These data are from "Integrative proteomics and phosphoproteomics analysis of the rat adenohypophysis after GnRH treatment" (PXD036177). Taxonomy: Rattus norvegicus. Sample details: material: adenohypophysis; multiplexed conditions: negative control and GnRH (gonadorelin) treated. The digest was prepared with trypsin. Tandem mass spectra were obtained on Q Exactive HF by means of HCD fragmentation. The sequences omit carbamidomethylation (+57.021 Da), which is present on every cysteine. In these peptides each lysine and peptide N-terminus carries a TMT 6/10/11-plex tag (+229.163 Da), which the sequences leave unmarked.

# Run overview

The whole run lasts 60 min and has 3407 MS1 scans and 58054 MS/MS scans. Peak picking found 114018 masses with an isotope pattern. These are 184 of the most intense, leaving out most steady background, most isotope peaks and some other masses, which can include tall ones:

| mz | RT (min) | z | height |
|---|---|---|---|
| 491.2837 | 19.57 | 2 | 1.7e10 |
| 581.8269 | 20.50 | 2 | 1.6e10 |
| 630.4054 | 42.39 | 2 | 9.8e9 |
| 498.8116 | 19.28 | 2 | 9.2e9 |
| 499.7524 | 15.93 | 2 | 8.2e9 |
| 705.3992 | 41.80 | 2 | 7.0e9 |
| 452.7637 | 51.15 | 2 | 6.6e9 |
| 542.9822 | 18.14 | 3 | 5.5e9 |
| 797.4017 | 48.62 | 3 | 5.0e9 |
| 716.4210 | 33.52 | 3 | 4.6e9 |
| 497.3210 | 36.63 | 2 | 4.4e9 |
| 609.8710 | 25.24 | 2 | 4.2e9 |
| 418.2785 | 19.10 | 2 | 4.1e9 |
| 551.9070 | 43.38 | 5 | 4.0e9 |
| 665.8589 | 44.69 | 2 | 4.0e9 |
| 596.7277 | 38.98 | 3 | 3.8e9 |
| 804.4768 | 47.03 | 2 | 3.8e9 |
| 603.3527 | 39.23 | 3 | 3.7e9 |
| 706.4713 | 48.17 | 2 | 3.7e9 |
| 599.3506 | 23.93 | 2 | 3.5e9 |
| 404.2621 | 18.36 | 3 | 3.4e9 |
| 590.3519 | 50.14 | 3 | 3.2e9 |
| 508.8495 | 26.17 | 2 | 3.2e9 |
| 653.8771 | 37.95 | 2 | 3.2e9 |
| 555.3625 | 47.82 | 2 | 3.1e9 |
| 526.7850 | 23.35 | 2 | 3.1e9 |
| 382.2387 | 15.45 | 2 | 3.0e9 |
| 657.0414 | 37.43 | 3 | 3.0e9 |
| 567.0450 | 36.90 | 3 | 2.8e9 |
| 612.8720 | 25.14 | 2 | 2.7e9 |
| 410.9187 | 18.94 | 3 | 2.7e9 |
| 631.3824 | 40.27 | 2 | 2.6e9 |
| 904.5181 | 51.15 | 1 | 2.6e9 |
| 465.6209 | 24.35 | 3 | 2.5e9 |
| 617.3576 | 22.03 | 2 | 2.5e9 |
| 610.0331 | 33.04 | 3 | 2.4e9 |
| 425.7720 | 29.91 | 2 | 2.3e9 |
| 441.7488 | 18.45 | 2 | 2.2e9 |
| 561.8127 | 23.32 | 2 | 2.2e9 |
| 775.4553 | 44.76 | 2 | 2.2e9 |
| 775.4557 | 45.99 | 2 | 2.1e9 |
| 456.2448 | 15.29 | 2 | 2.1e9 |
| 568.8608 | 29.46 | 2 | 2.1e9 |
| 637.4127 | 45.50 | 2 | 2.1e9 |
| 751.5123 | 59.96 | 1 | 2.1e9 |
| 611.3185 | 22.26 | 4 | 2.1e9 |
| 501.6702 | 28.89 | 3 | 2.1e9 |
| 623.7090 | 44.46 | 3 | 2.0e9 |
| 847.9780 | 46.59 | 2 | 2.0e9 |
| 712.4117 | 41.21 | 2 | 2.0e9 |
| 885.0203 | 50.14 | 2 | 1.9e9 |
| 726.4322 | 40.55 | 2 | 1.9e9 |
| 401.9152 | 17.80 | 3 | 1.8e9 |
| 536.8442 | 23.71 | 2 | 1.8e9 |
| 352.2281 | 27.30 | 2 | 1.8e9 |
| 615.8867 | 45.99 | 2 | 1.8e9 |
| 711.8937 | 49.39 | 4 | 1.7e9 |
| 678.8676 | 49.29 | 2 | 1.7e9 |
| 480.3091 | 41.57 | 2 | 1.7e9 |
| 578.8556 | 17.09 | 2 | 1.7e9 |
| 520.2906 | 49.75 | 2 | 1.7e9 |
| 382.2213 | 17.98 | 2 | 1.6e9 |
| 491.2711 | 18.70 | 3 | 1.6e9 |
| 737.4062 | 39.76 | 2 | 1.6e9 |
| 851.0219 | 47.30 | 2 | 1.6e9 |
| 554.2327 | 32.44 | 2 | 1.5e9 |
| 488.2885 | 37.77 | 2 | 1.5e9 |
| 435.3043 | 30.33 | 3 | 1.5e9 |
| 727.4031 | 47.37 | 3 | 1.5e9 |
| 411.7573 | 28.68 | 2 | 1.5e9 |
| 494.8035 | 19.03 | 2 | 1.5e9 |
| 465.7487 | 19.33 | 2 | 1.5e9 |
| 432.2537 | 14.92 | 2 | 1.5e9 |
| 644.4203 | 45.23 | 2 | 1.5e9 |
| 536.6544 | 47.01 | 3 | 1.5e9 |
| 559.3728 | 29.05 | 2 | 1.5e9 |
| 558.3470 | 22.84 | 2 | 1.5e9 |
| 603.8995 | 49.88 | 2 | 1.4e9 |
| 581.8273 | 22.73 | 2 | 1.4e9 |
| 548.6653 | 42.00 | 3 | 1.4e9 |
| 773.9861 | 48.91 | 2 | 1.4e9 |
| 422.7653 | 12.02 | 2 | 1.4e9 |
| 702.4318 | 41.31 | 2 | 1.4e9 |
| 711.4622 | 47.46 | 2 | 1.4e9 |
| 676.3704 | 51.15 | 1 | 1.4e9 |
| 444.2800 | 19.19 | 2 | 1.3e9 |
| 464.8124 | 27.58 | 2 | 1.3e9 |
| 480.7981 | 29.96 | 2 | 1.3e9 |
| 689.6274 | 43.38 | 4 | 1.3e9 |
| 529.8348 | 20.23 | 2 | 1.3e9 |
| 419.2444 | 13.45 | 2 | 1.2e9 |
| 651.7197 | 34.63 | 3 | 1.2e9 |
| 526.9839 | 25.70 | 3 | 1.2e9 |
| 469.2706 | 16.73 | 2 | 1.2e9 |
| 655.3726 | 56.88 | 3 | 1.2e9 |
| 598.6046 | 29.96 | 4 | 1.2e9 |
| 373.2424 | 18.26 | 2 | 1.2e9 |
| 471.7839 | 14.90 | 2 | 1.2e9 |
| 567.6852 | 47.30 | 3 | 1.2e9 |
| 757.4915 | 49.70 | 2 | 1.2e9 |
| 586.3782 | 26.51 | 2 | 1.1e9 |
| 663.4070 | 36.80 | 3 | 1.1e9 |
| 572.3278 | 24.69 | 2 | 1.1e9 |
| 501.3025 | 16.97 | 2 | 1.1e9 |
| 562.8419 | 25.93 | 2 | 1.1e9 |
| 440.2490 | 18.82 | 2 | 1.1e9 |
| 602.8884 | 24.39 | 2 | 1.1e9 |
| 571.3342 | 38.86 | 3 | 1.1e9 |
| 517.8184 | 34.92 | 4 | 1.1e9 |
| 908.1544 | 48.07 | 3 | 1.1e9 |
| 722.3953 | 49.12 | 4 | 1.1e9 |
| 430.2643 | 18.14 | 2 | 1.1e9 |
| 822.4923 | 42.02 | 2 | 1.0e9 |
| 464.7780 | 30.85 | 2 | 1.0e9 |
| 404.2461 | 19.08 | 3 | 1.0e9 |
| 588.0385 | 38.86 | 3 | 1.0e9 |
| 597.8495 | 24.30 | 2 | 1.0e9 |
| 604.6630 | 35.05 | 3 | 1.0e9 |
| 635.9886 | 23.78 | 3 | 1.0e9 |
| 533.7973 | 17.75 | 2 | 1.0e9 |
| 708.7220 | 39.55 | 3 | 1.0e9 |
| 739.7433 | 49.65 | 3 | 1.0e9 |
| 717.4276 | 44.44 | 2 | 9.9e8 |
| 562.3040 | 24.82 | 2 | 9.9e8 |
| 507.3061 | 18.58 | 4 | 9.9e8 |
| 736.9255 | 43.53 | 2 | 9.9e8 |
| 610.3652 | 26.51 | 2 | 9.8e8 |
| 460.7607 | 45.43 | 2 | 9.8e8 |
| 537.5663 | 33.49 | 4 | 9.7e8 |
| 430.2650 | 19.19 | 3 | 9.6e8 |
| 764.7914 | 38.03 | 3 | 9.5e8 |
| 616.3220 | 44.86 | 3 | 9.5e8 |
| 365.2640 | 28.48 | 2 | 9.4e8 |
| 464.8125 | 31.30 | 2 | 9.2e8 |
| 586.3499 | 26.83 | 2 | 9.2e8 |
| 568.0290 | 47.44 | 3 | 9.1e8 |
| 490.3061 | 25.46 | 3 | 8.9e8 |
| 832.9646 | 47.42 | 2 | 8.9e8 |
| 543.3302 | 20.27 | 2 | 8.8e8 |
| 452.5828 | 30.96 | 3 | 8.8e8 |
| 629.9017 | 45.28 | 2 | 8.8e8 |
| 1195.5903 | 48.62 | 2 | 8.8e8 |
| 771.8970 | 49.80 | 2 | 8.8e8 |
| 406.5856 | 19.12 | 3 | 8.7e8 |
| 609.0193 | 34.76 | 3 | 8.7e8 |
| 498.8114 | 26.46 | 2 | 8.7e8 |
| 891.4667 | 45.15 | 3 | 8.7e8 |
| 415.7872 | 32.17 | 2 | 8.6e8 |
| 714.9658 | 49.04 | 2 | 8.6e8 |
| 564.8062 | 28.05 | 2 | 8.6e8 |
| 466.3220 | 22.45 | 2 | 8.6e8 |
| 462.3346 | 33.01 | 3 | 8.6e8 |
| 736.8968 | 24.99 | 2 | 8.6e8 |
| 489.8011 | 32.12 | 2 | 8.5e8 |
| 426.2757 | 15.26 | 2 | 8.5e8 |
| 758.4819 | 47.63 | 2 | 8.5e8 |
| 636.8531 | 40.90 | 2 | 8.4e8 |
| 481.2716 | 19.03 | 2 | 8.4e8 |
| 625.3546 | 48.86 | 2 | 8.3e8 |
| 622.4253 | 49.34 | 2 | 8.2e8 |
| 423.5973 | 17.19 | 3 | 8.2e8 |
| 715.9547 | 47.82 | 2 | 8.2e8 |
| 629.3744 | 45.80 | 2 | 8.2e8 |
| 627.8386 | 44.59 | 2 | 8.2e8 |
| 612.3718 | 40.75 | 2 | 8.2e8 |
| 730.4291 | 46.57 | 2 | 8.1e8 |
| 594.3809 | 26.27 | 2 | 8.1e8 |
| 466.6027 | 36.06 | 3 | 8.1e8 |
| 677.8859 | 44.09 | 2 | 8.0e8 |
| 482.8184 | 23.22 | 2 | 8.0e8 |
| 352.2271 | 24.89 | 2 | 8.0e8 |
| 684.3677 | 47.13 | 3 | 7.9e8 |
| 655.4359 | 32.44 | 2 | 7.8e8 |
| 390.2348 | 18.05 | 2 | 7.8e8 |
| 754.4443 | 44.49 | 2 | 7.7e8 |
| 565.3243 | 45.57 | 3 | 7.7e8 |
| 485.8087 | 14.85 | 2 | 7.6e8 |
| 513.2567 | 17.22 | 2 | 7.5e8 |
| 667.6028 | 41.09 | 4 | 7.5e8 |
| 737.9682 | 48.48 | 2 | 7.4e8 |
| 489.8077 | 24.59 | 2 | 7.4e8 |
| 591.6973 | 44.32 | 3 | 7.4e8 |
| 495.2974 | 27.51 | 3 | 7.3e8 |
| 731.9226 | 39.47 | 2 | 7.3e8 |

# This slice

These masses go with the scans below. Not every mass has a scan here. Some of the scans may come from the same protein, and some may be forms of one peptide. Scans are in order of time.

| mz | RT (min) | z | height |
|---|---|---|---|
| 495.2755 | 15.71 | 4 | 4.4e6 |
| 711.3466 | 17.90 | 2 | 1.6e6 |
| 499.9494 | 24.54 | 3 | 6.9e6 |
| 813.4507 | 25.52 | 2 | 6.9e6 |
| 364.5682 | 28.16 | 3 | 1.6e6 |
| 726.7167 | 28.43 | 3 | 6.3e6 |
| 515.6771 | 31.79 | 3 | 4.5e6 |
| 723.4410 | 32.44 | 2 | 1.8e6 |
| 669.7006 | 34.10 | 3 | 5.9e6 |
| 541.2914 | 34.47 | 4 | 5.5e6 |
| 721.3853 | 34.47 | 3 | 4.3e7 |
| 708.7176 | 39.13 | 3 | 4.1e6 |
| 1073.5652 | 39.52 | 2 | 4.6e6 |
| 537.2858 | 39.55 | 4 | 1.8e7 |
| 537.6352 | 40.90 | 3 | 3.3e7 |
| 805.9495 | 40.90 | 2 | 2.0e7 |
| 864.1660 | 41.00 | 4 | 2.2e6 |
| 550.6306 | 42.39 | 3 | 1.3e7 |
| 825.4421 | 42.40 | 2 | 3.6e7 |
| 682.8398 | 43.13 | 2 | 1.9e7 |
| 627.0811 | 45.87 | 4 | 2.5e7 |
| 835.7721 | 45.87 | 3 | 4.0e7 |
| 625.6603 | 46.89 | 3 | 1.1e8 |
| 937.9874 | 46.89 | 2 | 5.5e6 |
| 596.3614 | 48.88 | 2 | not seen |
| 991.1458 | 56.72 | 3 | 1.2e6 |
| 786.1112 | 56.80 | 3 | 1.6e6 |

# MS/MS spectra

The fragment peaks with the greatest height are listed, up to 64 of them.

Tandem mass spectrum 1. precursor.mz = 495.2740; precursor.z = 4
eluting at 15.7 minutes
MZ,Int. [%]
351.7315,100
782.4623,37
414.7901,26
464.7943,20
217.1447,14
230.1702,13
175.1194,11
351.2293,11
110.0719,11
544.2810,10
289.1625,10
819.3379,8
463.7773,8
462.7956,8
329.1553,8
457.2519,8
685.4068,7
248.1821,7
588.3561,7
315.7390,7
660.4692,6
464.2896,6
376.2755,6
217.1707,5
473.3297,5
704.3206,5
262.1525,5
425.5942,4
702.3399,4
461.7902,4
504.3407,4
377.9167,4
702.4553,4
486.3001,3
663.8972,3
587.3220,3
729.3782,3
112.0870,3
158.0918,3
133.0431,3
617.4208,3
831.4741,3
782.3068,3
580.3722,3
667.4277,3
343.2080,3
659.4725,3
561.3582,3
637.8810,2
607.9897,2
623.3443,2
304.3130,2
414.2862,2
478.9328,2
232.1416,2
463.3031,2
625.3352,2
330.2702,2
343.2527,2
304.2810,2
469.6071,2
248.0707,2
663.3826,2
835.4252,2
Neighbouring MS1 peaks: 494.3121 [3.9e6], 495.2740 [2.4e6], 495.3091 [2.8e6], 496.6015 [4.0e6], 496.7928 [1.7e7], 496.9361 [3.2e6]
Assignments: {"y1 +R": 175.1194, "y3 +PA": 343.2080, "y5 +GG": 457.2519, "y6 +S": 544.2810, "y7 +C": 704.3206, "y8 +D": 819.3379, "b1 +L": 343.2527, "b3++ +QK": 414.7901, "b6++ +PPH": 580.3722, "b7++ +D": 637.8810, "b7+++": 425.5942, "b8+++ +C": 478.9328, "y1-NH3": 158.0918, "imm H": 110.0719, "imm R-NH3": 112.0870, "imm C(cam)": 133.0431, "tag ion": 230.1702}
Best match: LQKPPHDCSGGPAR
Reliability: high, 99%

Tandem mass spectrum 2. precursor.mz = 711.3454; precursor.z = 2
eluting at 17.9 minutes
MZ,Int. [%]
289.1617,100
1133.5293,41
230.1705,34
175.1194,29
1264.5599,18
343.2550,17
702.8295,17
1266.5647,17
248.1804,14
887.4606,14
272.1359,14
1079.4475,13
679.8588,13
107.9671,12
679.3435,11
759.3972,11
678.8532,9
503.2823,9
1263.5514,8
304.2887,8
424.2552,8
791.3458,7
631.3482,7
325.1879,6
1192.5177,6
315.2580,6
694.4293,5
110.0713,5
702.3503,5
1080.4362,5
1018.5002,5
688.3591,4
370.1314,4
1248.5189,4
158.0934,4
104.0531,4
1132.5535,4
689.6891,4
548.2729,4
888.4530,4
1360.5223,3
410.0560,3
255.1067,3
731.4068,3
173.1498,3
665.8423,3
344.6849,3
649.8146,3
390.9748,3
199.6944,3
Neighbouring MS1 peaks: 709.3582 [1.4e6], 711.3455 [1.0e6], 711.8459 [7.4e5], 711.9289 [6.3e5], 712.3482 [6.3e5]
Assignments: {"y1 +R": 175.1194, "y2 +N": 289.1617, "y7": 791.3458, "y9 +CQ": 1079.4475, "b1 +L": 343.2550, "b2 +C": 503.2823, "b3 +Q": 631.3482, "b4 +G": 688.3591, "b5 +A": 759.3972, "b6 +Q": 887.4606, "b7 +M": 1018.5002, "b8 +D": 1133.5293, "y1-NH3": 158.0934, "y2-NH3": 272.1359, "a1": 315.2580, "a5": 731.4068, "precursor-H2O++": 702.3503, "precursor-NH3++": 702.8295, "imm M": 104.0531, "tag ion": 230.1705}
Best match: LCQGAQMDNR
Reliability: high, 99%

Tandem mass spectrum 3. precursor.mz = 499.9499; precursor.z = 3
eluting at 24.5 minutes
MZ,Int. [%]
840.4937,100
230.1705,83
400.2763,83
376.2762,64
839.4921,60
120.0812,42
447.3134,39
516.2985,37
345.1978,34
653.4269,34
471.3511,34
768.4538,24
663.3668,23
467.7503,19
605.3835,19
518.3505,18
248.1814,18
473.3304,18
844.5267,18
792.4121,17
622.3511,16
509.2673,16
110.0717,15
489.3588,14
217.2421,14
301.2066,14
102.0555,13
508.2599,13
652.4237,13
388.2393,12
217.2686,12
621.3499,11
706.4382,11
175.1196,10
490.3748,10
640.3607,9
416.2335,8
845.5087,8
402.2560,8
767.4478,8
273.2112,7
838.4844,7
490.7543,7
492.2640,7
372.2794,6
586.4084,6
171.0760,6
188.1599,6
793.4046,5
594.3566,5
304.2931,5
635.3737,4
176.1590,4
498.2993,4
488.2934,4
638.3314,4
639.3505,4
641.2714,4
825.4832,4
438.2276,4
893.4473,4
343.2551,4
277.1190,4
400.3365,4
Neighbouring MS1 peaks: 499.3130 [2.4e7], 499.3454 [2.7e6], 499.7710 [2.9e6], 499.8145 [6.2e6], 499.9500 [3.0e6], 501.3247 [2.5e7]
Assignments: {"y1 +K": 376.2762, "y2 +A": 447.3134, "y3 +A": 518.3505, "y4 +S": 605.3835, "b1 +A": 301.2066, "b2 +S": 388.2393, "b3 +Q": 516.2985, "b4 +F": 663.3668, "b5 +E": 792.4121, "a1": 273.2112, "a4": 635.3737, "imm E": 102.0555, "imm F": 120.0812, "tag ion": 230.1705}
Best match: ASQFETSAAK
Reliability: high, 99%

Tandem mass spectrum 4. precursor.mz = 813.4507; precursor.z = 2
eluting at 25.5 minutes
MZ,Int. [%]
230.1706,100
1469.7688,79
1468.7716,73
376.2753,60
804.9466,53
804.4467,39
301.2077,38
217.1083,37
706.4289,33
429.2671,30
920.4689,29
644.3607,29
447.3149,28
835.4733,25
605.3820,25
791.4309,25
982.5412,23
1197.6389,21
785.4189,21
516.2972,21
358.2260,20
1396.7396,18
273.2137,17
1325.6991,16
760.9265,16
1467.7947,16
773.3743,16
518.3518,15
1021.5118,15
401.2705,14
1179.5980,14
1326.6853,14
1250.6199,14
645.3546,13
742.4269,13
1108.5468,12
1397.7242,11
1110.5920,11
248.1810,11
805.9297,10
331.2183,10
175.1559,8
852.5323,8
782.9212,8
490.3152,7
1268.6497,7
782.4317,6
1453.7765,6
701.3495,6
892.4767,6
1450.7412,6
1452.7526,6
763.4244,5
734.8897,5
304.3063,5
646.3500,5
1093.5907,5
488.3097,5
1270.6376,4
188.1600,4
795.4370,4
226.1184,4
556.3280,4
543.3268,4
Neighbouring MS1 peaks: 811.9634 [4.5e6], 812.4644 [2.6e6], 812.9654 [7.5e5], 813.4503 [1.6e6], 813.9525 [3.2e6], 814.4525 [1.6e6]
Against scan 3, the neutral mass is about 128.06 Da heavier. The peaks in common include that scan's b1, y1, y2, y3 and y4. Shifted by that mass: scan 3's b2 to 516.2972 (b4 here), b3 to 644.3607 (b5 here), b4 to 791.4309 (b6 here), b5 to 920.4689 (b7 here).
Assignments: {"y1 +K": 376.2753, "y2 +A": 447.3149, "y3 +A": 518.3518, "y4 +S": 605.3820, "y5 +T": 706.4289, "y6 +E": 835.4733, "y7 +F": 982.5412, "y8 +Q": 1110.5920, "y9 +S": 1197.6389, "y10 +A": 1268.6497, "y11 +G": 1325.6991, "b1 +A": 301.2077, "b2 +G": 358.2260, "b3 +A": 429.2671, "b4 +S": 516.2972, "b5 +Q": 644.3607, "b6 +F": 791.4309, "b7 +E": 920.4689, "b8 +T": 1021.5118, "b9 +S": 1108.5468, "b10 +A": 1179.5980, "b11 +A": 1250.6199, "y8-NH3": 1093.5907, "a1": 273.2137, "a3": 401.2705, "a7": 892.4767, "precursor-H2O++": 804.4467, "precursor-NH3++": 804.9466, "tag ion": 230.1706}
Best match: AGASQFETSAAK
Reliability: high, 99%

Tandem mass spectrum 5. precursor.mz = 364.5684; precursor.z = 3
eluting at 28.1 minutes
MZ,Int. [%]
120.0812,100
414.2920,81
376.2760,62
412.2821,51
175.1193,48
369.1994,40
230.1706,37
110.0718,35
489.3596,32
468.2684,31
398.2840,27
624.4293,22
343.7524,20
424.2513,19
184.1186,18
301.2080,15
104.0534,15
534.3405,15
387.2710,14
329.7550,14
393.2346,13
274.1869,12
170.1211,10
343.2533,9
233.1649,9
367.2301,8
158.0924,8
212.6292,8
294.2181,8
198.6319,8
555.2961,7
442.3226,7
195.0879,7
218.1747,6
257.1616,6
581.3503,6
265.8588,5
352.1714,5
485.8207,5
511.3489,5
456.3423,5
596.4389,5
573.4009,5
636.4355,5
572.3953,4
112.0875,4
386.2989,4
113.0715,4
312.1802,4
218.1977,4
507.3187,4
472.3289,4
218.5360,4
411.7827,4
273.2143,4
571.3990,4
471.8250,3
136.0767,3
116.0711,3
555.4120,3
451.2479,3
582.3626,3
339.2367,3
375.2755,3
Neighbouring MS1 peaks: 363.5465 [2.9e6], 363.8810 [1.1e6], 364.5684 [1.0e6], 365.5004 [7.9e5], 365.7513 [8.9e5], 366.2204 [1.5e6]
Assignments: {"y1 +R": 175.1193, "y2 +H": 312.1802, "y3 +G": 369.1994, "y4 +V": 468.2684, "y5 +L": 581.3503, "b1 +A": 301.2080, "b2 +L": 414.2920, "b3 +P": 511.3489, "b4 +L": 624.4293, "y1-NH3": 158.0924, "y3-NH3": 352.1714, "a1": 273.2143, "a2": 386.2989, "a4": 596.4389, "imm H": 110.0718, "imm R-NH3": 112.0875, "tag ion": 230.1706}
Best match: ALPLVGHR
Reliability: high, 99%

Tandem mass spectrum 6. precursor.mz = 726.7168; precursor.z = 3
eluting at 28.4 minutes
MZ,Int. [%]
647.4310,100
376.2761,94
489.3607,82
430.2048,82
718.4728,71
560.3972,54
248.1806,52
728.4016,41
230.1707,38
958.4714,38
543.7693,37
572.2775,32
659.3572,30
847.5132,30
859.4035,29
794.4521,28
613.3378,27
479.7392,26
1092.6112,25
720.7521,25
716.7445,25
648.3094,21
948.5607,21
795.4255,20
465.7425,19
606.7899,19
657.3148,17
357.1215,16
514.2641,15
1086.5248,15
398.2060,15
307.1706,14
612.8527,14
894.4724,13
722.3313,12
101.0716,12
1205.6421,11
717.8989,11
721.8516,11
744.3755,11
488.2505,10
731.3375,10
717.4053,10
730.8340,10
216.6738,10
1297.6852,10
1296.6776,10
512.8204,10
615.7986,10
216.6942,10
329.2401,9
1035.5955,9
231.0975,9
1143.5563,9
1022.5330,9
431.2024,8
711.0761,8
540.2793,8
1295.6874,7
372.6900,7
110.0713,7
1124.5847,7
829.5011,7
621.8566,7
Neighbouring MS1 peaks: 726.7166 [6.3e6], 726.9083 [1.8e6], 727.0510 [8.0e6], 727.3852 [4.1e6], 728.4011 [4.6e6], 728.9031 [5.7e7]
Assignments: {"y1 +K": 376.2761, "y2 +I": 489.3607, "y3 +A": 560.3972, "y4 +S": 647.4310, "y5 +A": 718.4728, "y6 +E": 847.5132, "y7 +T": 948.5607, "y8 +S": 1035.5955, "y9 +G": 1092.6112, "y12++ +DVQ": 717.8989, "b2 +M(+15.99)H": 514.2641, "b3 +V": 613.3378, "b3++": 307.1706, "b4 +M": 744.3755, "b4++": 372.6900, "b5 +D": 859.4035, "b5++": 430.2048, "b6 +V": 958.4714, "b6++": 479.7392, "b7 +Q": 1086.5248, "b7++": 543.7693, "b8 +G": 1143.5563, "b8++": 572.2775, "b9++ +S": 615.7986, "b11++ +TE": 730.8340, "y6-H2O": 829.5011, "b6-CH4SO": 894.4724, "b7-CH4SO": 1022.5330, "b9-H2O++": 606.7899, "b10-H2O++": 657.3148, "b11-NH3++": 722.3313, "int(TE)": 231.0975, "imm Q": 101.0716, "imm H": 110.0713, "tag ion": 230.1707, "b11++ M+1": 731.3375}
Best match: M(+15.99)HVMDVQGSTEASAIK
Reliability: high, 99%

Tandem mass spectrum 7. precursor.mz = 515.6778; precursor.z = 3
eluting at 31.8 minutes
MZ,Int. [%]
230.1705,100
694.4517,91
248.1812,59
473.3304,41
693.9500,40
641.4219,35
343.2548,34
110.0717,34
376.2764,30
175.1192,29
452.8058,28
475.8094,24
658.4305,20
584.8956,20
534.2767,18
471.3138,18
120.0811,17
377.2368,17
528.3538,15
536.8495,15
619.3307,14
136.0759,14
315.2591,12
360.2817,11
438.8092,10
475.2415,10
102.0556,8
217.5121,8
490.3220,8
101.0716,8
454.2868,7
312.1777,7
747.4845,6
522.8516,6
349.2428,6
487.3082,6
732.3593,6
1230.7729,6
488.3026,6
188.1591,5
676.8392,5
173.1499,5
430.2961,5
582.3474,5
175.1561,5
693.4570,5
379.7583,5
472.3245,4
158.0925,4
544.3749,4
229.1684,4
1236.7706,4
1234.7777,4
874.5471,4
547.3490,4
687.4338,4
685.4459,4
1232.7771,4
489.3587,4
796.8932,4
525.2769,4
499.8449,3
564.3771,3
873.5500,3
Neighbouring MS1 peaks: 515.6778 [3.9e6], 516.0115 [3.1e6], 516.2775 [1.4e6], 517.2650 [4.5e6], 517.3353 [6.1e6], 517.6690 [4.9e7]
Assignments: {"y1 +K": 376.2764, "y2 +P": 473.3304, "y3 +A": 544.3749, "y4 +P": 641.4219, "y5++ +K": 499.8449, "y6++ +G": 528.3538, "y7++ +I": 584.8956, "b1 +F": 377.2368, "b2 +I": 490.3220, "b3 +G": 547.3490, "b4++ +K": 452.8058, "b6++ +PA": 536.8495, "a1": 349.2428, "imm F": 120.0811, "tag ion": 230.1705}
Best match: FIGKPAPK
Reliability: high, 99%

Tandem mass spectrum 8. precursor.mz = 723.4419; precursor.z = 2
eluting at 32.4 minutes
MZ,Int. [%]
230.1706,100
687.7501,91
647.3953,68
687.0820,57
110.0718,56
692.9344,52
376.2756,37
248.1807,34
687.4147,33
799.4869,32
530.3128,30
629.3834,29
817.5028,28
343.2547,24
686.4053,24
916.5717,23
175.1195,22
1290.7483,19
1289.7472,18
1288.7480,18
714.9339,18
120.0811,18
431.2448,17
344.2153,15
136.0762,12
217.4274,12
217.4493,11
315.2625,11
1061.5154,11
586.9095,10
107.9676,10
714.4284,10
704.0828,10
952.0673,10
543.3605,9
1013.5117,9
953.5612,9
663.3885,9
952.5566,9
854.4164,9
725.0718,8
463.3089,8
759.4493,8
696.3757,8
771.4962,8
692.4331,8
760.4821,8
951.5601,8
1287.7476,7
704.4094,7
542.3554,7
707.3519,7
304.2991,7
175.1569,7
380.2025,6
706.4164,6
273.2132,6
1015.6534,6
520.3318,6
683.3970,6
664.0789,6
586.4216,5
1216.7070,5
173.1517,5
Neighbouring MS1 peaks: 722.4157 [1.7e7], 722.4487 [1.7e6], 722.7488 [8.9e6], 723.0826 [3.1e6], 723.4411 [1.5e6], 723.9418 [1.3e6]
Assignments: {"y1 +K": 376.2756, "y2 +S": 463.3089, "y4 +PS": 647.3953, "y5 +L": 760.4821, "y6 +G": 817.5028, "y7 +V": 916.5717, "y8 +V": 1015.6534, "b1 +N": 344.2153, "b2 +S": 431.2448, "b3 +V": 530.3128, "b4 +V": 629.3834, "b5 +G": 686.4053, "b6 +L": 799.4869, "a6": 771.4962, "precursor-H2O++": 714.4284, "precursor-NH3++": 714.9339, "tag ion": 230.1706}
Best match: NSVVGLPSSK
Reliability: high, 99%

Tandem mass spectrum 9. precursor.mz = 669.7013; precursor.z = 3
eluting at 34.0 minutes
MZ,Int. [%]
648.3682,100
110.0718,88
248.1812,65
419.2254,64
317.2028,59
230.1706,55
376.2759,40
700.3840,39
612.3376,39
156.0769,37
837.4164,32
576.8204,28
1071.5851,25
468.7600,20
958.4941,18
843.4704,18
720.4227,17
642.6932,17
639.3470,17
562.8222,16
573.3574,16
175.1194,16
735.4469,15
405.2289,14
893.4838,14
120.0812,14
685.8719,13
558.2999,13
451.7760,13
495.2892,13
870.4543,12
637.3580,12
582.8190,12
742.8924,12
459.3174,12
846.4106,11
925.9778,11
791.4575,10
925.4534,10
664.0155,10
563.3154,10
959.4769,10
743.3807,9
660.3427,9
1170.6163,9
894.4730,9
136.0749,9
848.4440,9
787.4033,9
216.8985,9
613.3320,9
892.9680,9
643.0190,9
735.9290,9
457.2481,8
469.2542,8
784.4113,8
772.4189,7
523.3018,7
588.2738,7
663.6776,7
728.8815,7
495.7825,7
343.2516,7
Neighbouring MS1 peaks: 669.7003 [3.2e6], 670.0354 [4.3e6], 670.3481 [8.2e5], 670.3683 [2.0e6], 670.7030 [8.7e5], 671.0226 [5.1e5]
Assignments: {"y1 +R": 175.1194, "y5": 457.2481, "y6 +T": 558.2999, "y9 +ATL": 843.4704, "y10 +D": 958.4941, "y11 +I": 1071.5851, "b1 +I": 343.2516, "b4 +NNE": 700.3840, "b5++ +H": 419.2254, "b6++ +V": 468.7600, "b8++ +ID": 582.8190, "y12-H2O++": 576.8204, "b10-NH3++": 660.3427, "precursor-NH3+++": 664.0155, "imm H": 110.0718, "tag ion": 230.1706}
Best match: INNEHVIDATLTGGPAR
Reliability: high, 99%

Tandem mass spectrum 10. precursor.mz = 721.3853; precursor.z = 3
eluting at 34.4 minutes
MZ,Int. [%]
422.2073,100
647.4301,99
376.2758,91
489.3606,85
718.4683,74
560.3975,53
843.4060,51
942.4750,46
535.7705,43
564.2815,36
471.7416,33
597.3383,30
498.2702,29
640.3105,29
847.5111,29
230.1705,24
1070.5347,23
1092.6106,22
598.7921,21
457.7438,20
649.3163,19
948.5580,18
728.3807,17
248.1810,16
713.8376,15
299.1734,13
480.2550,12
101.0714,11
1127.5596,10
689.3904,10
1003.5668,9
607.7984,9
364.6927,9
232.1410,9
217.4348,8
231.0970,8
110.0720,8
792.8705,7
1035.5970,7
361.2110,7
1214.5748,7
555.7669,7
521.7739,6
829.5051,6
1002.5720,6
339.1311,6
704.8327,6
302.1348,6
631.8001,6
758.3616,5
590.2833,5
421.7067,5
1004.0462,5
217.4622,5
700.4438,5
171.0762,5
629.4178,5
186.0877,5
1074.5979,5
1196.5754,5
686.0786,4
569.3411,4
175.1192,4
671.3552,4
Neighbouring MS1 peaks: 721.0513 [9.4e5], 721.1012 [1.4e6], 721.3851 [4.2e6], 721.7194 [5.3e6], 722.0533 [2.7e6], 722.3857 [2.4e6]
Relative to scan 6, this peptide measures about 15.99 Da lighter. Shared peaks include scan 6's y2, y3, y4, y5, y6, y7, y8 and y9. Moved by the same mass, divided by the ion's charge: scan 6's b2 to 498.2702, b3 to 597.3383, b3++ to 299.1734, b4 to 728.3807, b4++ to 364.6927.
Assignments: {"y1 +K": 376.2758, "y2 +I": 489.3606, "y3 +A": 560.3975, "y4 +S": 647.4301, "y5 +A": 718.4683, "y6 +E": 847.5111, "y7 +T": 948.5580, "y8 +S": 1035.5970, "y9 +G": 1092.6106, "b1 +M": 361.2110, "b2 +H": 498.2702, "b3 +V": 597.3383, "b3++": 299.1734, "b4 +M": 728.3807, "b4++": 364.6927, "b5 +D": 843.4060, "b5++": 422.2073, "b6 +V": 942.4750, "b6++": 471.7416, "b7 +Q": 1070.5347, "b7++": 535.7705, "b8 +G": 1127.5596, "b8++": 564.2815, "b9++ +S": 607.7984, "b12++ +TEA": 758.3616, "y4-H2O": 629.4178, "y6-H2O": 829.5051, "y9-H2O": 1074.5979, "b2-H2O": 480.2550, "b8-NH3++": 555.7669, "b9-H2O": 1196.5754, "b9-H2O++": 598.7921, "b10-H2O++": 649.3163, "b11-H2O++": 713.8376, "b13-H2O++": 792.8705, "a3": 569.3411, "int(QG)": 186.0877, "int(TE)": 231.0970, "int(TEA)": 302.1348, "imm Q": 101.0714, "imm H": 110.0720, "tag ion": 230.1705}
Best match: MHVMDVQGSTEASAIK
Reliability: high, 99%

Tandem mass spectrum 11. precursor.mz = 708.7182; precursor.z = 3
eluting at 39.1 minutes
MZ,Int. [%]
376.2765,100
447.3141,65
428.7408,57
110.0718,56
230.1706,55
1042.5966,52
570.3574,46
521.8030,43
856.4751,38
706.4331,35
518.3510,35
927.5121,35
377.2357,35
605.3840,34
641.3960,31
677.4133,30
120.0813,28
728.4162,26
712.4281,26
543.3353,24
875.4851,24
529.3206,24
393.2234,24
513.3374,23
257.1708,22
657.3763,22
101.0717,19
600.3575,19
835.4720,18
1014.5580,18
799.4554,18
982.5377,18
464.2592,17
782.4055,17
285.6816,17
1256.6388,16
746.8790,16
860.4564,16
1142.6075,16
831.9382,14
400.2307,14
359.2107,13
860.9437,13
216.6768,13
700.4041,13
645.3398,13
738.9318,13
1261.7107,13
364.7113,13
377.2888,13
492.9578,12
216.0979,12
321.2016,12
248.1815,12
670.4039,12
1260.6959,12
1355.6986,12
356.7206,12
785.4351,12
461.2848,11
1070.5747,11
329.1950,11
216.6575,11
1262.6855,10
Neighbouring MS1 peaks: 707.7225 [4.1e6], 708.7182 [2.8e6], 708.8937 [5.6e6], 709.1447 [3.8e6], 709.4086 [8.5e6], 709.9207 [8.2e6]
Compared with scan 4, the neutral mass is about 498.25 Da heavier. Shared peaks include scan 4's y1, y2, y3, y4, y5, y6 and y7. Shifted by that mass: scan 4's b1 to 799.4554 (b6 here), b2 to 856.4751 (b7 here), b3 to 927.5121 (b8 here), b5 to 1142.6075 (b10 here).
Assignments: {"y1 +K": 376.2765, "y2 +A": 447.3141, "y3 +A": 518.3510, "y4 +S": 605.3840, "y5 +T": 706.4331, "y6 +E": 835.4720, "y7 +F": 982.5377, "b4": 600.3575, "b5 +Q": 728.4162, "b6 +A": 799.4554, "b7 +G": 856.4751, "b8 +A": 927.5121, "b10 +SQ": 1142.6075, "int(GAS)": 216.0979, "imm Q": 101.0717, "imm F": 120.0813, "tag ion": 230.1706}
Best match: ADALQAGASQFETSAAK
Reliability: high, 98%
Another precursor seems to contribute: EVAQQAVDADVHAVGVSTLAAGHK [z=4] - y2 513.3374, b3 529.3206, y3 570.3574, y4 641.3960, b4 657.3763, y5 712.4281, b5 785.4351, b8 1070.5747, b10 1256.6388, b11 1355.6986

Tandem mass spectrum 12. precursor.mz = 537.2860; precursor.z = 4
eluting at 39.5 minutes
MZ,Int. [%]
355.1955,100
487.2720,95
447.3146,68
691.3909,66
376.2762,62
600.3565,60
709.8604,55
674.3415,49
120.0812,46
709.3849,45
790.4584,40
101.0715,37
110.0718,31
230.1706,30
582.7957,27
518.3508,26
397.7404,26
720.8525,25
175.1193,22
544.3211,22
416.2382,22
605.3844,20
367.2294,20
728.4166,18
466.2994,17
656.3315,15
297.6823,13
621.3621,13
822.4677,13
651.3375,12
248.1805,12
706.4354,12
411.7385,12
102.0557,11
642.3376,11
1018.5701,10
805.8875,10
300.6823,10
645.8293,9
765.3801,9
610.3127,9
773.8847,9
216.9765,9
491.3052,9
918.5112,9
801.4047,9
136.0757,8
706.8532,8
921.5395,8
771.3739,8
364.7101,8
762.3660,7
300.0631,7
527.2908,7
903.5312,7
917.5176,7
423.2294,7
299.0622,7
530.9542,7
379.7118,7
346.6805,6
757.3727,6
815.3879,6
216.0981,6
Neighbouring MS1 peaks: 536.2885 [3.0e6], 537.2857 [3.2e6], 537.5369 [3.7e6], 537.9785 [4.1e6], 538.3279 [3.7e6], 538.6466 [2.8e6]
Against scan 11, this peptide measures about 21.98 Da heavier. The peaks in common include scan 11's b4, b5, y1, y2, y3, y4 and y5.
Assignments: {"y1 +K": 376.2762, "y2 +A": 447.3146, "y3 +A": 518.3508, "y4 +S": 605.3844, "y5 +T": 706.4354, "y9++": 610.3127, "y10++ +A": 645.8293, "y11++ +G": 674.3415, "y12++ +A": 709.8604, "y13++ +Q": 773.8847, "b2 +AD": 416.2382, "b3 +A": 487.2720, "b4 +L": 600.3565, "b5 +Q": 728.4166, "y13-NH3++": 765.3801, "int(SQ)": 216.0981, "imm Q": 101.0715, "imm F": 120.0812, "tag ion": 230.1706}
Best match: ADALQAGASQFETSAAK with a sodium ion in place of a proton (+21.982 Da) (unlocalised)
Reliability: fairly high, 90%

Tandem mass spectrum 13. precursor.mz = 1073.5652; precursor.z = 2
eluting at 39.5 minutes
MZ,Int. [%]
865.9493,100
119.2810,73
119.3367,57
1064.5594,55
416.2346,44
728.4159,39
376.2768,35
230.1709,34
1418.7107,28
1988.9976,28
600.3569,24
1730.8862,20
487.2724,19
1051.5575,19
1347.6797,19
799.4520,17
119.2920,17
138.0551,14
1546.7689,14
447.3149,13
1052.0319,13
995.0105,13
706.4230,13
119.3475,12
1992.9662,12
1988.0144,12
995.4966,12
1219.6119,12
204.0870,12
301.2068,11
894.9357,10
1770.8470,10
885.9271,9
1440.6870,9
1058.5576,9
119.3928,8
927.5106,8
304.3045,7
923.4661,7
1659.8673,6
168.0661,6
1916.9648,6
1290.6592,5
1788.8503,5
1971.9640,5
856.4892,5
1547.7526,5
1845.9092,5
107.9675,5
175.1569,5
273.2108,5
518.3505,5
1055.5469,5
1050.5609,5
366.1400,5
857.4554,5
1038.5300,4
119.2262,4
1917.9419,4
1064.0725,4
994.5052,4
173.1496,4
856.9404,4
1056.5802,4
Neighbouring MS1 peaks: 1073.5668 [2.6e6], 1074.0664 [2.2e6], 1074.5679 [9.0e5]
Same neutral mass as scan 12, at another charge and at about the same time. The peaks in common include scan 12's b2, b3, b4, b5, y1, y2, y3 and y5.
Assignments: {"y1 +K": 376.2768, "y2 +A": 447.3149, "y3 +A": 518.3505, "y5 +TS": 706.4230, "y6 +E(+21.98)": 857.4554, "y9 +SQF": 1219.6119, "y10 +A": 1290.6592, "y11 +G": 1347.6797, "y12 +A": 1418.7107, "y13 +Q": 1546.7689, "y14 +L": 1659.8673, "y15 +A": 1730.8862, "y15++": 865.9493, "y16 +D": 1845.9092, "y16++": 923.4661, "b1 +A": 301.2068, "b2 +D": 416.2346, "b3 +A": 487.2724, "b4 +L": 600.3569, "b5 +Q": 728.4159, "b6 +A": 799.4520, "b8 +GA": 927.5106, "b12": 1440.6870, "b16": 1770.8470, "y15-H2O++": 856.9404, "a1": 273.2108, "precursor-H2O++": 1064.5594, "tag ion": 230.1709}
Best match: ADALQAGASQFETSAAK and a sodium ion in place of a proton (+21.982 Da), position not fixed by the fragments
Reliability: fairly high, 90%

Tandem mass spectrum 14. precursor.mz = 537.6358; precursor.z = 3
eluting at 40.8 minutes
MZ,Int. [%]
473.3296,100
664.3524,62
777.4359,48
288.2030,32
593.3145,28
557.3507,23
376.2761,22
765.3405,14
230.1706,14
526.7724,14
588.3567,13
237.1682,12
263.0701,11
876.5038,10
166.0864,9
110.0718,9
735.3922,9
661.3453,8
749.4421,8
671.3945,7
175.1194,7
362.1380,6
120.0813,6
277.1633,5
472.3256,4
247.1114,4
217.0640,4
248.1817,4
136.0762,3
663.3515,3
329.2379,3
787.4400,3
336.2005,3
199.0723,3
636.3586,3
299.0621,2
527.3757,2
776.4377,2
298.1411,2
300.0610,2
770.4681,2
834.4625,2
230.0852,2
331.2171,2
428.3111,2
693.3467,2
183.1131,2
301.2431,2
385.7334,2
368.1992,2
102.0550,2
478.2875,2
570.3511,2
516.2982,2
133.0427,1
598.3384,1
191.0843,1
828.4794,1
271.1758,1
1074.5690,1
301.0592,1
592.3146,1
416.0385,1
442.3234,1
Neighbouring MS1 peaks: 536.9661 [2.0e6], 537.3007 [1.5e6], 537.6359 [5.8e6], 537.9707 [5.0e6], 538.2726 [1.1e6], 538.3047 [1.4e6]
Assignments: {"y1 +K": 376.2761, "y2 +P": 473.3296, "y2++": 237.1682, "y3 +D": 588.3567, "y4 +M(+15.99)": 735.3922, "y4++": 368.1992, "y5 +V": 834.4625, "b1 +T": 331.2171, "b2 +F": 478.2875, "b3 +D": 593.3145, "b4 +A": 664.3524, "b5 +I": 777.4359, "b6 +V": 876.5038, "y3-H2O": 570.3511, "y4-CH4SO": 671.3945, "y4-CH4SO++": 336.2005, "b8-CH4SO": 1074.5690, "a4": 636.3586, "a5": 749.4421, "precursor-CH4SO+++": 516.2982, "int(VM(+15.99))": 247.1114, "int(M(+15.99)D)": 263.0701, "int(VM(+15.99)D)": 362.1380, "imm F": 120.0813, "tag ion": 230.1706}
Best match: TFDAIVM(+15.99)DPK
Reliability: high, 99%

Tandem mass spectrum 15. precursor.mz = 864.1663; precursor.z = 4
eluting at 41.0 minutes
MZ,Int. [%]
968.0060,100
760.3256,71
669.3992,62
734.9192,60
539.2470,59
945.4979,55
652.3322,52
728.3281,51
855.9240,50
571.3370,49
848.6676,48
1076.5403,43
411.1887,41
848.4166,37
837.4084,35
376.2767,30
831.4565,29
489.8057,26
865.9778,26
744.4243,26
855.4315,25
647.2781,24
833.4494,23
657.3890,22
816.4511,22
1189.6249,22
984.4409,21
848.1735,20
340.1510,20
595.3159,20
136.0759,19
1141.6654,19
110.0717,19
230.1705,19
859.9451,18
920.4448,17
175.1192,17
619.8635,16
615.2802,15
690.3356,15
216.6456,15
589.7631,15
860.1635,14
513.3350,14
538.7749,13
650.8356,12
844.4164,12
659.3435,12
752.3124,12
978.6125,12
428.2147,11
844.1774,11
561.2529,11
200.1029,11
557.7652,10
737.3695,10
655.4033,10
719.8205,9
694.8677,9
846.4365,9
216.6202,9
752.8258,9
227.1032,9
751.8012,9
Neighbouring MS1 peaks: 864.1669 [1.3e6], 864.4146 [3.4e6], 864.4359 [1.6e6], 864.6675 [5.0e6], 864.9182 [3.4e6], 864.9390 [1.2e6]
Assignments: {"y1 +R": 175.1192, "y5": 690.3356, "y6 +F": 837.4084, "y7 +M(+15.99)": 984.4409, "y8++ +H": 561.2529, "y9++ +G": 589.7631, "y10++ +N(+0.98)": 647.2781, "y12++ +PE": 760.3256, "b4": 978.6125, "b4++": 489.8057, "b5 +Y": 1141.6654, "b5++": 571.3370, "b6++ +P": 619.8635, "b7++ +V": 669.3992, "b8++ +M": 734.9192, "b9++ +Y": 816.4511, "b12++ +STD": 968.0060, "y7-CH4SO": 920.4448, "y9-CH4SO++": 557.7652, "y10-CH4SO++": 615.2802, "y12-CH4SO++": 728.3281, "imm H": 110.0717, "imm Y": 136.0759, "tag ion": 230.1705}
Best match: YKVEYPVMYSTDPEN(+0.98)GHM(+15.99)FNCIQR
Reliability: high, 98%

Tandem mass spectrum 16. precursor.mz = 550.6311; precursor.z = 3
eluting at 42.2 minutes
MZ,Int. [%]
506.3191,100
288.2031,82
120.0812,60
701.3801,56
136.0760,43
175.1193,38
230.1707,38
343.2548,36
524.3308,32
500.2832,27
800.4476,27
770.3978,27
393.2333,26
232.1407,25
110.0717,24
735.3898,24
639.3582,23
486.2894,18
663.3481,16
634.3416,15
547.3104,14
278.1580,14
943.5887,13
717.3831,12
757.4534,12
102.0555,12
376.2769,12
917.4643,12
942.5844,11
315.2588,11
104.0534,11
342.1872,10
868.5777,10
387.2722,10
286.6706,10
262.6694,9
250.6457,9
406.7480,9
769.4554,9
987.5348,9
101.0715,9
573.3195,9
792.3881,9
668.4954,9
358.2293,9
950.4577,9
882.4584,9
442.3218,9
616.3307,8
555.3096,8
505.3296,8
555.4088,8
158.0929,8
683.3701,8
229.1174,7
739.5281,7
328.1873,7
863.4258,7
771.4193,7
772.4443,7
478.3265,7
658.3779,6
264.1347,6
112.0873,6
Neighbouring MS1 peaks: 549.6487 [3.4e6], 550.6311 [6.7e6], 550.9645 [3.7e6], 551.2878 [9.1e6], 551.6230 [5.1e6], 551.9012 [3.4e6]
Assignments: {"y1 +R": 175.1193, "y2 +L": 288.2031, "y4 +PD": 500.2832, "y4++": 250.6457, "y5 +Y": 663.3481, "y6 +E": 792.3881, "y7 +A": 863.4258, "y8 +S": 950.4577, "b1 +L": 343.2548, "b2 +Y": 506.3191, "b7": 987.5348, "y1-NH3": 158.0929, "a1": 315.2588, "a2": 478.3265, "imm E": 102.0555, "imm R-NH3": 112.0873, "imm Y": 136.0760, "tag ion": 230.1707}
Best match: LYPPSAEYPDLR
Reliability: high, 99%
Another precursor seems to contribute: YPGSTFMDHVLR [z=3] - y3 387.2722, y4 524.3308, b3 547.3104, b4 634.3416, y5 639.3582, b5 735.3898, y6 770.3978, b6 882.4584, y7 917.4643

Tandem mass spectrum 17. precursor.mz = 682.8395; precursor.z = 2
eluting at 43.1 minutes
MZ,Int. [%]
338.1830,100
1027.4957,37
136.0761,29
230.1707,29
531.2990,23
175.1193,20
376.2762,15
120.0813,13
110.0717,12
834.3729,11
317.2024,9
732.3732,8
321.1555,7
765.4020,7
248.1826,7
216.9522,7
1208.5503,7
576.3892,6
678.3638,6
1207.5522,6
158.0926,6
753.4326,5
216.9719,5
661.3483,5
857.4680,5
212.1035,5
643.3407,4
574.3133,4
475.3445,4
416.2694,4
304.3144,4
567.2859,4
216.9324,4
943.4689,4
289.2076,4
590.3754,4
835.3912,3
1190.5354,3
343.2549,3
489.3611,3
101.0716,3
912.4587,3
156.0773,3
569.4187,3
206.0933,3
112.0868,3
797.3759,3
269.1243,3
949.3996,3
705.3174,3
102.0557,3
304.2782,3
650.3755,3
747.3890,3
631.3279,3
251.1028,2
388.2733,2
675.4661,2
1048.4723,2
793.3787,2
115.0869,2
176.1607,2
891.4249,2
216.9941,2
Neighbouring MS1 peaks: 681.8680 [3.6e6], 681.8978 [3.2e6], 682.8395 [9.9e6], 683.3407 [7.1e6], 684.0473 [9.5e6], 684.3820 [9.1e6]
Assignments: {"y1 +R": 175.1193, "y2 +Y": 338.1830, "y6": 834.3729, "y7 +D": 949.3996, "y8 +V": 1048.4723, "b1 +S": 317.2024, "b2 +V": 416.2694, "b3 +D": 531.2990, "b4 +F": 678.3638, "b5 +S": 765.4020, "b6 +F": 912.4587, "b7 +D": 1027.4957, "b8 +Y": 1190.5354, "y1-NH3": 158.0926, "y2-NH3": 321.1555, "b5-H2O": 747.3890, "a1": 289.2076, "a2": 388.2733, "imm R-NH3": 112.0868, "imm F": 120.0813, "imm Y": 136.0761, "tag ion": 230.1707}
Best match: SVDFSFDYR
Reliability: high, 99%

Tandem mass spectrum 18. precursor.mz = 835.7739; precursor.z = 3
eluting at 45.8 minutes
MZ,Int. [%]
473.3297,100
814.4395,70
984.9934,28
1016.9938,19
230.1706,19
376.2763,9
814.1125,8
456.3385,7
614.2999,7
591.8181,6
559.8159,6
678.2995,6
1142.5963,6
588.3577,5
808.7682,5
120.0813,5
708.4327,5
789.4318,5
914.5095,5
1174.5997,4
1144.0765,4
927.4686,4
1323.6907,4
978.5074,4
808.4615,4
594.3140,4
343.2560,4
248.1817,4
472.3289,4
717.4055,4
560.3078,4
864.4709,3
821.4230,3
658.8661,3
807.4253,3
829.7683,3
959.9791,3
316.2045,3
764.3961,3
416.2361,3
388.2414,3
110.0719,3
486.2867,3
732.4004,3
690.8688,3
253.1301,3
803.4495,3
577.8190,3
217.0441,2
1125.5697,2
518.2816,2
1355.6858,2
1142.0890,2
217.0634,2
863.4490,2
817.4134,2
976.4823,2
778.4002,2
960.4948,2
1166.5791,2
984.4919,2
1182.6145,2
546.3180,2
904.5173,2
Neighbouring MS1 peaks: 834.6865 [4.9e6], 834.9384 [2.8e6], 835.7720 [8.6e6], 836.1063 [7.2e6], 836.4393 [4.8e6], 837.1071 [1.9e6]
Assignments: {"y1 +K": 376.2763, "y2 +P": 473.3297, "y3 +D": 588.3577, "y4 +E": 717.4055, "y5 +F": 864.4709, "y6 +N": 978.5074, "y9 +PTF": 1323.6907, "y11++ +KF": 914.5095, "b2 +GE": 416.2361, "b4 +M(+15.99)D": 678.2995, "b5++ +K": 518.2816, "b6++ +F": 591.8181, "b8++ +PT": 690.8688, "b9++ +F": 764.3961, "b10++ +N": 821.4230, "b13++ +FED": 1016.9938, "y6-H2O": 960.4948, "b4-CH4SO": 614.2999, "a2": 388.2414, "precursor-CH4SO+++": 814.4395, "precursor-H2O+++": 829.7683, "imm F": 120.0813, "tag ion": 230.1706}
Best match: GEM(+15.99)DKFPTFNFEDPK
Reliability: high, 99%

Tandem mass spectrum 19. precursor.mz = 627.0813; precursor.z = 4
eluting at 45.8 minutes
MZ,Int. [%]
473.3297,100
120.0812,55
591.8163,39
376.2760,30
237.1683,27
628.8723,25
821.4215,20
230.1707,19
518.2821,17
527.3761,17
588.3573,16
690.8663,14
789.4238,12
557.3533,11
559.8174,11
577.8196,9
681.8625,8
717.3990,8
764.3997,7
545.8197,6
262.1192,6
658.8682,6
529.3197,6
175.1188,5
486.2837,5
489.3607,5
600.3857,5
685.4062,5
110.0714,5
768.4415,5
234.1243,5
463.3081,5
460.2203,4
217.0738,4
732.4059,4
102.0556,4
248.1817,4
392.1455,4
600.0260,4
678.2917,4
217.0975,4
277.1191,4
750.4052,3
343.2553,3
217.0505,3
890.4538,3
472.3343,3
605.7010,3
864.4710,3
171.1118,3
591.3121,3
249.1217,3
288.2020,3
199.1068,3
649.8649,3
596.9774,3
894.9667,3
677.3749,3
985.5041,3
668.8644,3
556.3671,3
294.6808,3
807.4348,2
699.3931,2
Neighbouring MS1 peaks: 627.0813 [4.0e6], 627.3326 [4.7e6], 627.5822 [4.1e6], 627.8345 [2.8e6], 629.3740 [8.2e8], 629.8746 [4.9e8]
The same neutral mass as scan 18, at another charge and at about the same time. Shared peaks include that scan's b8++, b9++, b10++, y1, y2, y3, y4 and y5.
Assignments: {"y1 +K": 376.2760, "y2 +P": 473.3297, "y2++": 237.1683, "y3 +D": 588.3573, "y3++": 294.6808, "y4 +E": 717.3990, "y5 +F": 864.4710, "b4": 678.2917, "b5++ +K": 518.2821, "b6++ +F": 591.8163, "b8++ +PT": 690.8663, "b9++ +F": 764.3997, "b10++ +N": 821.4215, "y4-H2O": 699.3931, "b8-H2O++": 681.8625, "int(PT-CO)": 171.1118, "int(PT)": 199.1068, "int(FN-CO)": 234.1243, "int(TF)": 249.1217, "int(FN)": 262.1192, "int(FE)": 277.1191, "int(FED)": 392.1455, "int(PTFN)": 460.2203, "imm E": 102.0556, "imm F": 120.0812, "tag ion": 230.1707}
Best match: GEM(+15.99)DKFPTFNFEDPK
Reliability: high, 99%

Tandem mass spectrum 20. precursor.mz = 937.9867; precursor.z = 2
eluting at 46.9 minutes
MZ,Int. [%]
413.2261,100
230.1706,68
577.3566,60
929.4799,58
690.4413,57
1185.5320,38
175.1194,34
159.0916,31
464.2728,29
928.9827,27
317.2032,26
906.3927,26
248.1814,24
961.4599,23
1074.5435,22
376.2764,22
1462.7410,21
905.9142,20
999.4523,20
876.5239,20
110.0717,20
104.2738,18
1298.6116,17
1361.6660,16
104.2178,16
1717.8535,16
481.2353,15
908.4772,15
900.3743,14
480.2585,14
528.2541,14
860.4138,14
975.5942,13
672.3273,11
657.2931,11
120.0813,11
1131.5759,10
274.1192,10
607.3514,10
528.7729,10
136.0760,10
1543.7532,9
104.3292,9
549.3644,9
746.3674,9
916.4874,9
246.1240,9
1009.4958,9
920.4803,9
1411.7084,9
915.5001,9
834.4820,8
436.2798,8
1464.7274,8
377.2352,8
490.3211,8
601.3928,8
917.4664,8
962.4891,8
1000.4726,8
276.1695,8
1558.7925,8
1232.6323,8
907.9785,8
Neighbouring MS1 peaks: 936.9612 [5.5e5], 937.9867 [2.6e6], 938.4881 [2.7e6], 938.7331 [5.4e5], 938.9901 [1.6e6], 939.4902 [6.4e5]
Assignments: {"y1 +R": 175.1194, "y2 +T": 276.1695, "y3 +H": 413.2261, "y4 +D": 528.2541, "y5 +E": 657.2931, "y7 +NE": 900.3743, "y8 +V": 999.4523, "y9 +W": 1185.5320, "y10 +I": 1298.6116, "y11 +L": 1411.7084, "y12 +F": 1558.7925, "b1 +S": 317.2032, "b2 +F": 464.2728, "b3 +L": 577.3566, "b4 +I": 690.4413, "b5 +W": 876.5239, "b6 +V": 975.5942, "b10": 1462.7410, "a2": 436.2798, "a3": 549.3644, "precursor-H2O++": 928.9827, "precursor-NH3++": 929.4799, "imm H": 110.0717, "imm F": 120.0813, "imm W": 159.0916, "tag ion": 230.1706}
Best match: SFLIWVNEEDHTR
Reliability: high, 99%

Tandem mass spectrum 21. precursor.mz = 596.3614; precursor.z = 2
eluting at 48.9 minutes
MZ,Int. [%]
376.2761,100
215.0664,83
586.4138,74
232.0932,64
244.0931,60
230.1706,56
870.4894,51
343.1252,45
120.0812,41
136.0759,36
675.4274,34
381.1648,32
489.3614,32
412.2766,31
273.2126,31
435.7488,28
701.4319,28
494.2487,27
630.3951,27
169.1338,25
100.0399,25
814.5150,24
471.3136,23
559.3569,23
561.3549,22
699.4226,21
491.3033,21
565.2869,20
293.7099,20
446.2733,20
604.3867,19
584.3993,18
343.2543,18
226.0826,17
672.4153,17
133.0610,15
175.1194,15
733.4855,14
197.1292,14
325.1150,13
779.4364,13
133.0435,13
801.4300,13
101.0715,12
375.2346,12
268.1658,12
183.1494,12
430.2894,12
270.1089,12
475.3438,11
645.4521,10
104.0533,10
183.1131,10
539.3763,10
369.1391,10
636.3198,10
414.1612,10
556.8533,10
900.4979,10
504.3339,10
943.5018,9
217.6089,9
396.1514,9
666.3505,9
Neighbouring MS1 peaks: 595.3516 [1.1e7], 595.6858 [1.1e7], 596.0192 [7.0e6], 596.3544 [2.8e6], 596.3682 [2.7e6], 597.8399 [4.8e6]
Assignments: none made
Best match: no confident match

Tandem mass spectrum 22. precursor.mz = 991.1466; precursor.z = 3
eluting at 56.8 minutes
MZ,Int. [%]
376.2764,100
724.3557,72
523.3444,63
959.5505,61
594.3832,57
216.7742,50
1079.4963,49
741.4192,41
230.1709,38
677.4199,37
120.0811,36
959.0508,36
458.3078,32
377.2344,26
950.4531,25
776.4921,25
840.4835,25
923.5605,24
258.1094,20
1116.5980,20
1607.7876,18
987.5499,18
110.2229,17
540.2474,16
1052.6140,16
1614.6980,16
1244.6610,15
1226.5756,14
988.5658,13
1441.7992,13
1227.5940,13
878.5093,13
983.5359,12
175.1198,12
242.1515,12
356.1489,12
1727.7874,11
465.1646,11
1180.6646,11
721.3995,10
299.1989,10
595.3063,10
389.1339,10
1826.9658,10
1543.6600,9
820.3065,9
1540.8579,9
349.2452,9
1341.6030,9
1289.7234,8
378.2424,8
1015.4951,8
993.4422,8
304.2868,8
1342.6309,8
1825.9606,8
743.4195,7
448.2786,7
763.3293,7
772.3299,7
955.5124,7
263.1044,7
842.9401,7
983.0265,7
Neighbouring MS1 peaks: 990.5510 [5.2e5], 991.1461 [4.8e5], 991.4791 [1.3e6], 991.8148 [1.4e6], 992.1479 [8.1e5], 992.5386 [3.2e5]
Assignments: {"y1 +K": 376.2764, "y2 +F": 523.3444, "y3 +A": 594.3832, "y4 +M(+15.99)": 741.4192, "y5 +V": 840.4835, "y6 +F": 987.5499, "y7 +E": 1116.5980, "y8 +Q": 1244.6610, "b1 +F": 377.2344, "b2 +A": 448.2786, "b3 +M(+15.99)": 595.3063, "b4 +E": 724.3557, "b6 +PE": 950.4531, "b7 +E": 1079.4963, "b8 +F": 1226.5756, "b9 +D": 1341.6030, "b11 +SD": 1543.6600, "b12 +A": 1614.6980, "b13 +L": 1727.7874, "y4-CH4SO": 677.4199, "y5-CH4SO": 776.4921, "y6-CH4SO": 923.5605, "y8-CH4SO": 1180.6646, "b7-CH4SO": 1015.4951, "a1": 349.2452, "int(LQ)": 242.1515, "int(QE)": 258.1094, "int(FD)": 263.1044, "int(EPE)": 356.1489, "int(DSDA)": 389.1339, "int(FDSD)": 465.1646, "imm F": 120.0811, "tag ion": 230.1709}
Best match: FAM(+15.99)EPEEFDSDALQEFVM(+15.99)AFK
Reliability: high, 99%

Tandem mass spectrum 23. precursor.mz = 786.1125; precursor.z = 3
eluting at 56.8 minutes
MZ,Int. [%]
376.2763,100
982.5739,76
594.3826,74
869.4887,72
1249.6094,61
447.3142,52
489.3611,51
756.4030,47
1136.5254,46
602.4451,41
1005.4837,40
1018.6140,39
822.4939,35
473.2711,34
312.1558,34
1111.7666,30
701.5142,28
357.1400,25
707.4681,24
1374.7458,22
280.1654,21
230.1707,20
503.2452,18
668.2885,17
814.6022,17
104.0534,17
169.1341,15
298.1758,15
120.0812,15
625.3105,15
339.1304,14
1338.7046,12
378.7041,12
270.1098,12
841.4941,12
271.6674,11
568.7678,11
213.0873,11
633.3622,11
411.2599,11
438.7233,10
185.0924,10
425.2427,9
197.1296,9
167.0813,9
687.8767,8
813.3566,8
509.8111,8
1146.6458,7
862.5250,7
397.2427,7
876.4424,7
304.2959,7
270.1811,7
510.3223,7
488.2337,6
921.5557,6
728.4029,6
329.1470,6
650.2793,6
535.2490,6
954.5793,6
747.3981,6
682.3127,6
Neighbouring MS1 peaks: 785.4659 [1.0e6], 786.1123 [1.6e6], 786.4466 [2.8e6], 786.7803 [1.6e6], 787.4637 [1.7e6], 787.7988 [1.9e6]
Assignments: {"y1 +K": 376.2763, "y2 +A": 447.3142, "y3 +F": 594.3826, "y4 +I": 707.4681, "y5 +D": 822.4939, "y6 +V": 921.5557, "y7 +P": 1018.6140, "y7++": 509.8111, "y11": 1374.7458, "y11++": 687.8767, "b2 +GW": 473.2711, "b4 +PW": 756.4030, "b5 +L": 869.4887, "b6 +L": 982.5739, "b10": 1338.7046, "a5": 841.4941, "a6": 954.5793, "int(SP-H2O)": 167.0813, "int(PV-CO)": 169.1341, "int(SP)": 185.0924, "int(PV)": 197.1296, "int(PD)": 213.0873, "int(PDG)": 270.1098, "int(PVD)": 312.1558, "int(PDGS)": 357.1400, "int(PVDI)": 425.2427, "imm F": 120.0812, "tag ion": 230.1707}
Best match: GWPWLLPDGSPVDIFAK
Reliability: high, 99%

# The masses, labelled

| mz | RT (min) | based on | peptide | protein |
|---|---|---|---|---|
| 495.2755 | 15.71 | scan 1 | LQKPPHDCSGGPAR | Kmt2d |
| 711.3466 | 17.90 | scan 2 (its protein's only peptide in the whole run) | LCQGAQMDNR | Ncoa7 (rests on one peptide) |
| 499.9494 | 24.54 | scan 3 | ASQFETSAAK | Vamp2 (or a close relative) |
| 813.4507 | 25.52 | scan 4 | AGASQFETSAAK | Vamp2 (or a close relative) |
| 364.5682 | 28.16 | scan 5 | ALPLVGHR | Pdia4 |
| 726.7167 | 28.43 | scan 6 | M(+15.99)HVMDVQGSTEASAIK | Pdia4 |
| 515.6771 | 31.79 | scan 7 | FIGKPAPK | Ireb2 |
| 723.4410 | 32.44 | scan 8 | NSVVGLPSSK | Kmt2d |
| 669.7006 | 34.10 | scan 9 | INNEHVIDATLTGGPAR | Kmt2d |
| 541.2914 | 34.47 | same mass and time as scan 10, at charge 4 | MHVMDVQGSTEASAIK | Pdia4 |
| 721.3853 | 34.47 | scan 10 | MHVMDVQGSTEASAIK | Pdia4 |
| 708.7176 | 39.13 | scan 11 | ADALQAGASQFETSAAK | Vamp2 (or a close relative) |
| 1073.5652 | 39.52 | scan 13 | ADALQAGASQFETSAAK with a sodium ion in place of a proton (+21.982 Da) (unlocalised) | Vamp2 (or a close relative) |
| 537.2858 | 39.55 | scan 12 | ADALQAGASQFETSAAK + a sodium ion in place of a proton (+21.982 Da) (site open) | Vamp2 (or a close relative) |
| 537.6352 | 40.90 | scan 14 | TFDAIVM(+15.99)DPK | Pdia4 |
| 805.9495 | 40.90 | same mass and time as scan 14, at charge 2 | TFDAIVM(+15.99)DPK | Pdia4 |
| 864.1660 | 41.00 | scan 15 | YKVEYPVMYSTDPEN(+0.98)GHM(+15.99)FNCIQR | Mgst3 |
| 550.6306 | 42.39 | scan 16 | LYPPSAEYPDLR | Ckmt1 |
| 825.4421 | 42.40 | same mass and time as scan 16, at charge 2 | LYPPSAEYPDLR | Ckmt1 |
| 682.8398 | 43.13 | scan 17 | SVDFSFDYR | Pdia4 |
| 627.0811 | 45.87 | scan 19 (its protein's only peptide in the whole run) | GEM(+15.99)DKFPTFNFEDPK | Atp5pf (rests on one peptide) |
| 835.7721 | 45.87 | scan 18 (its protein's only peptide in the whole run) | GEM(+15.99)DKFPTFNFEDPK | Atp5pf (rests on one peptide) |
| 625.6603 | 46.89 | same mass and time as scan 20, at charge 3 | SFLIWVNEEDHTR | Ckmt1 |
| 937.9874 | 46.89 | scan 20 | SFLIWVNEEDHTR | Ckmt1 |
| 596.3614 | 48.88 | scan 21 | unknown | - |
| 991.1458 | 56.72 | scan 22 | FAM(+15.99)EPEEFDSDALQEFVM(+15.99)AFK | Pdia4 |
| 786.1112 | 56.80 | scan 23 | GWPWLLPDGSPVDIFAK | Cdc73 |

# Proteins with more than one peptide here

- Scans 1, 8 and 9: 3 peptides of Histone-lysine N-methyltransferase 2D (Kmt2d, A0A0G2JVD6). These scans cover residues 51-64, 2705-2714 and 5462-5478 of its 5544 residues.
- Scans 3, 4, 11, 12 and 13: 3 peptides of Vesicle-associated membrane protein 2 (Vamp2, P63045). These scans cover residues 67-83 of its 116 residues. Each could also come from a close relative.
- Scans 5, 6, 10, 14, 17 and 22: 5 peptides of Protein disulfide-isomerase A4 (Pdia4, P38659). These scans cover residues 369-384, 391-398, 418-426, 484-504 and 532-541 of its 643 residues.
- Scans 16 and 20: 2 peptides of Creatine kinase U-type, mitochondrial (Ckmt1, P25809). These scans cover residues 47-58 and 258-270 of its 418 residues.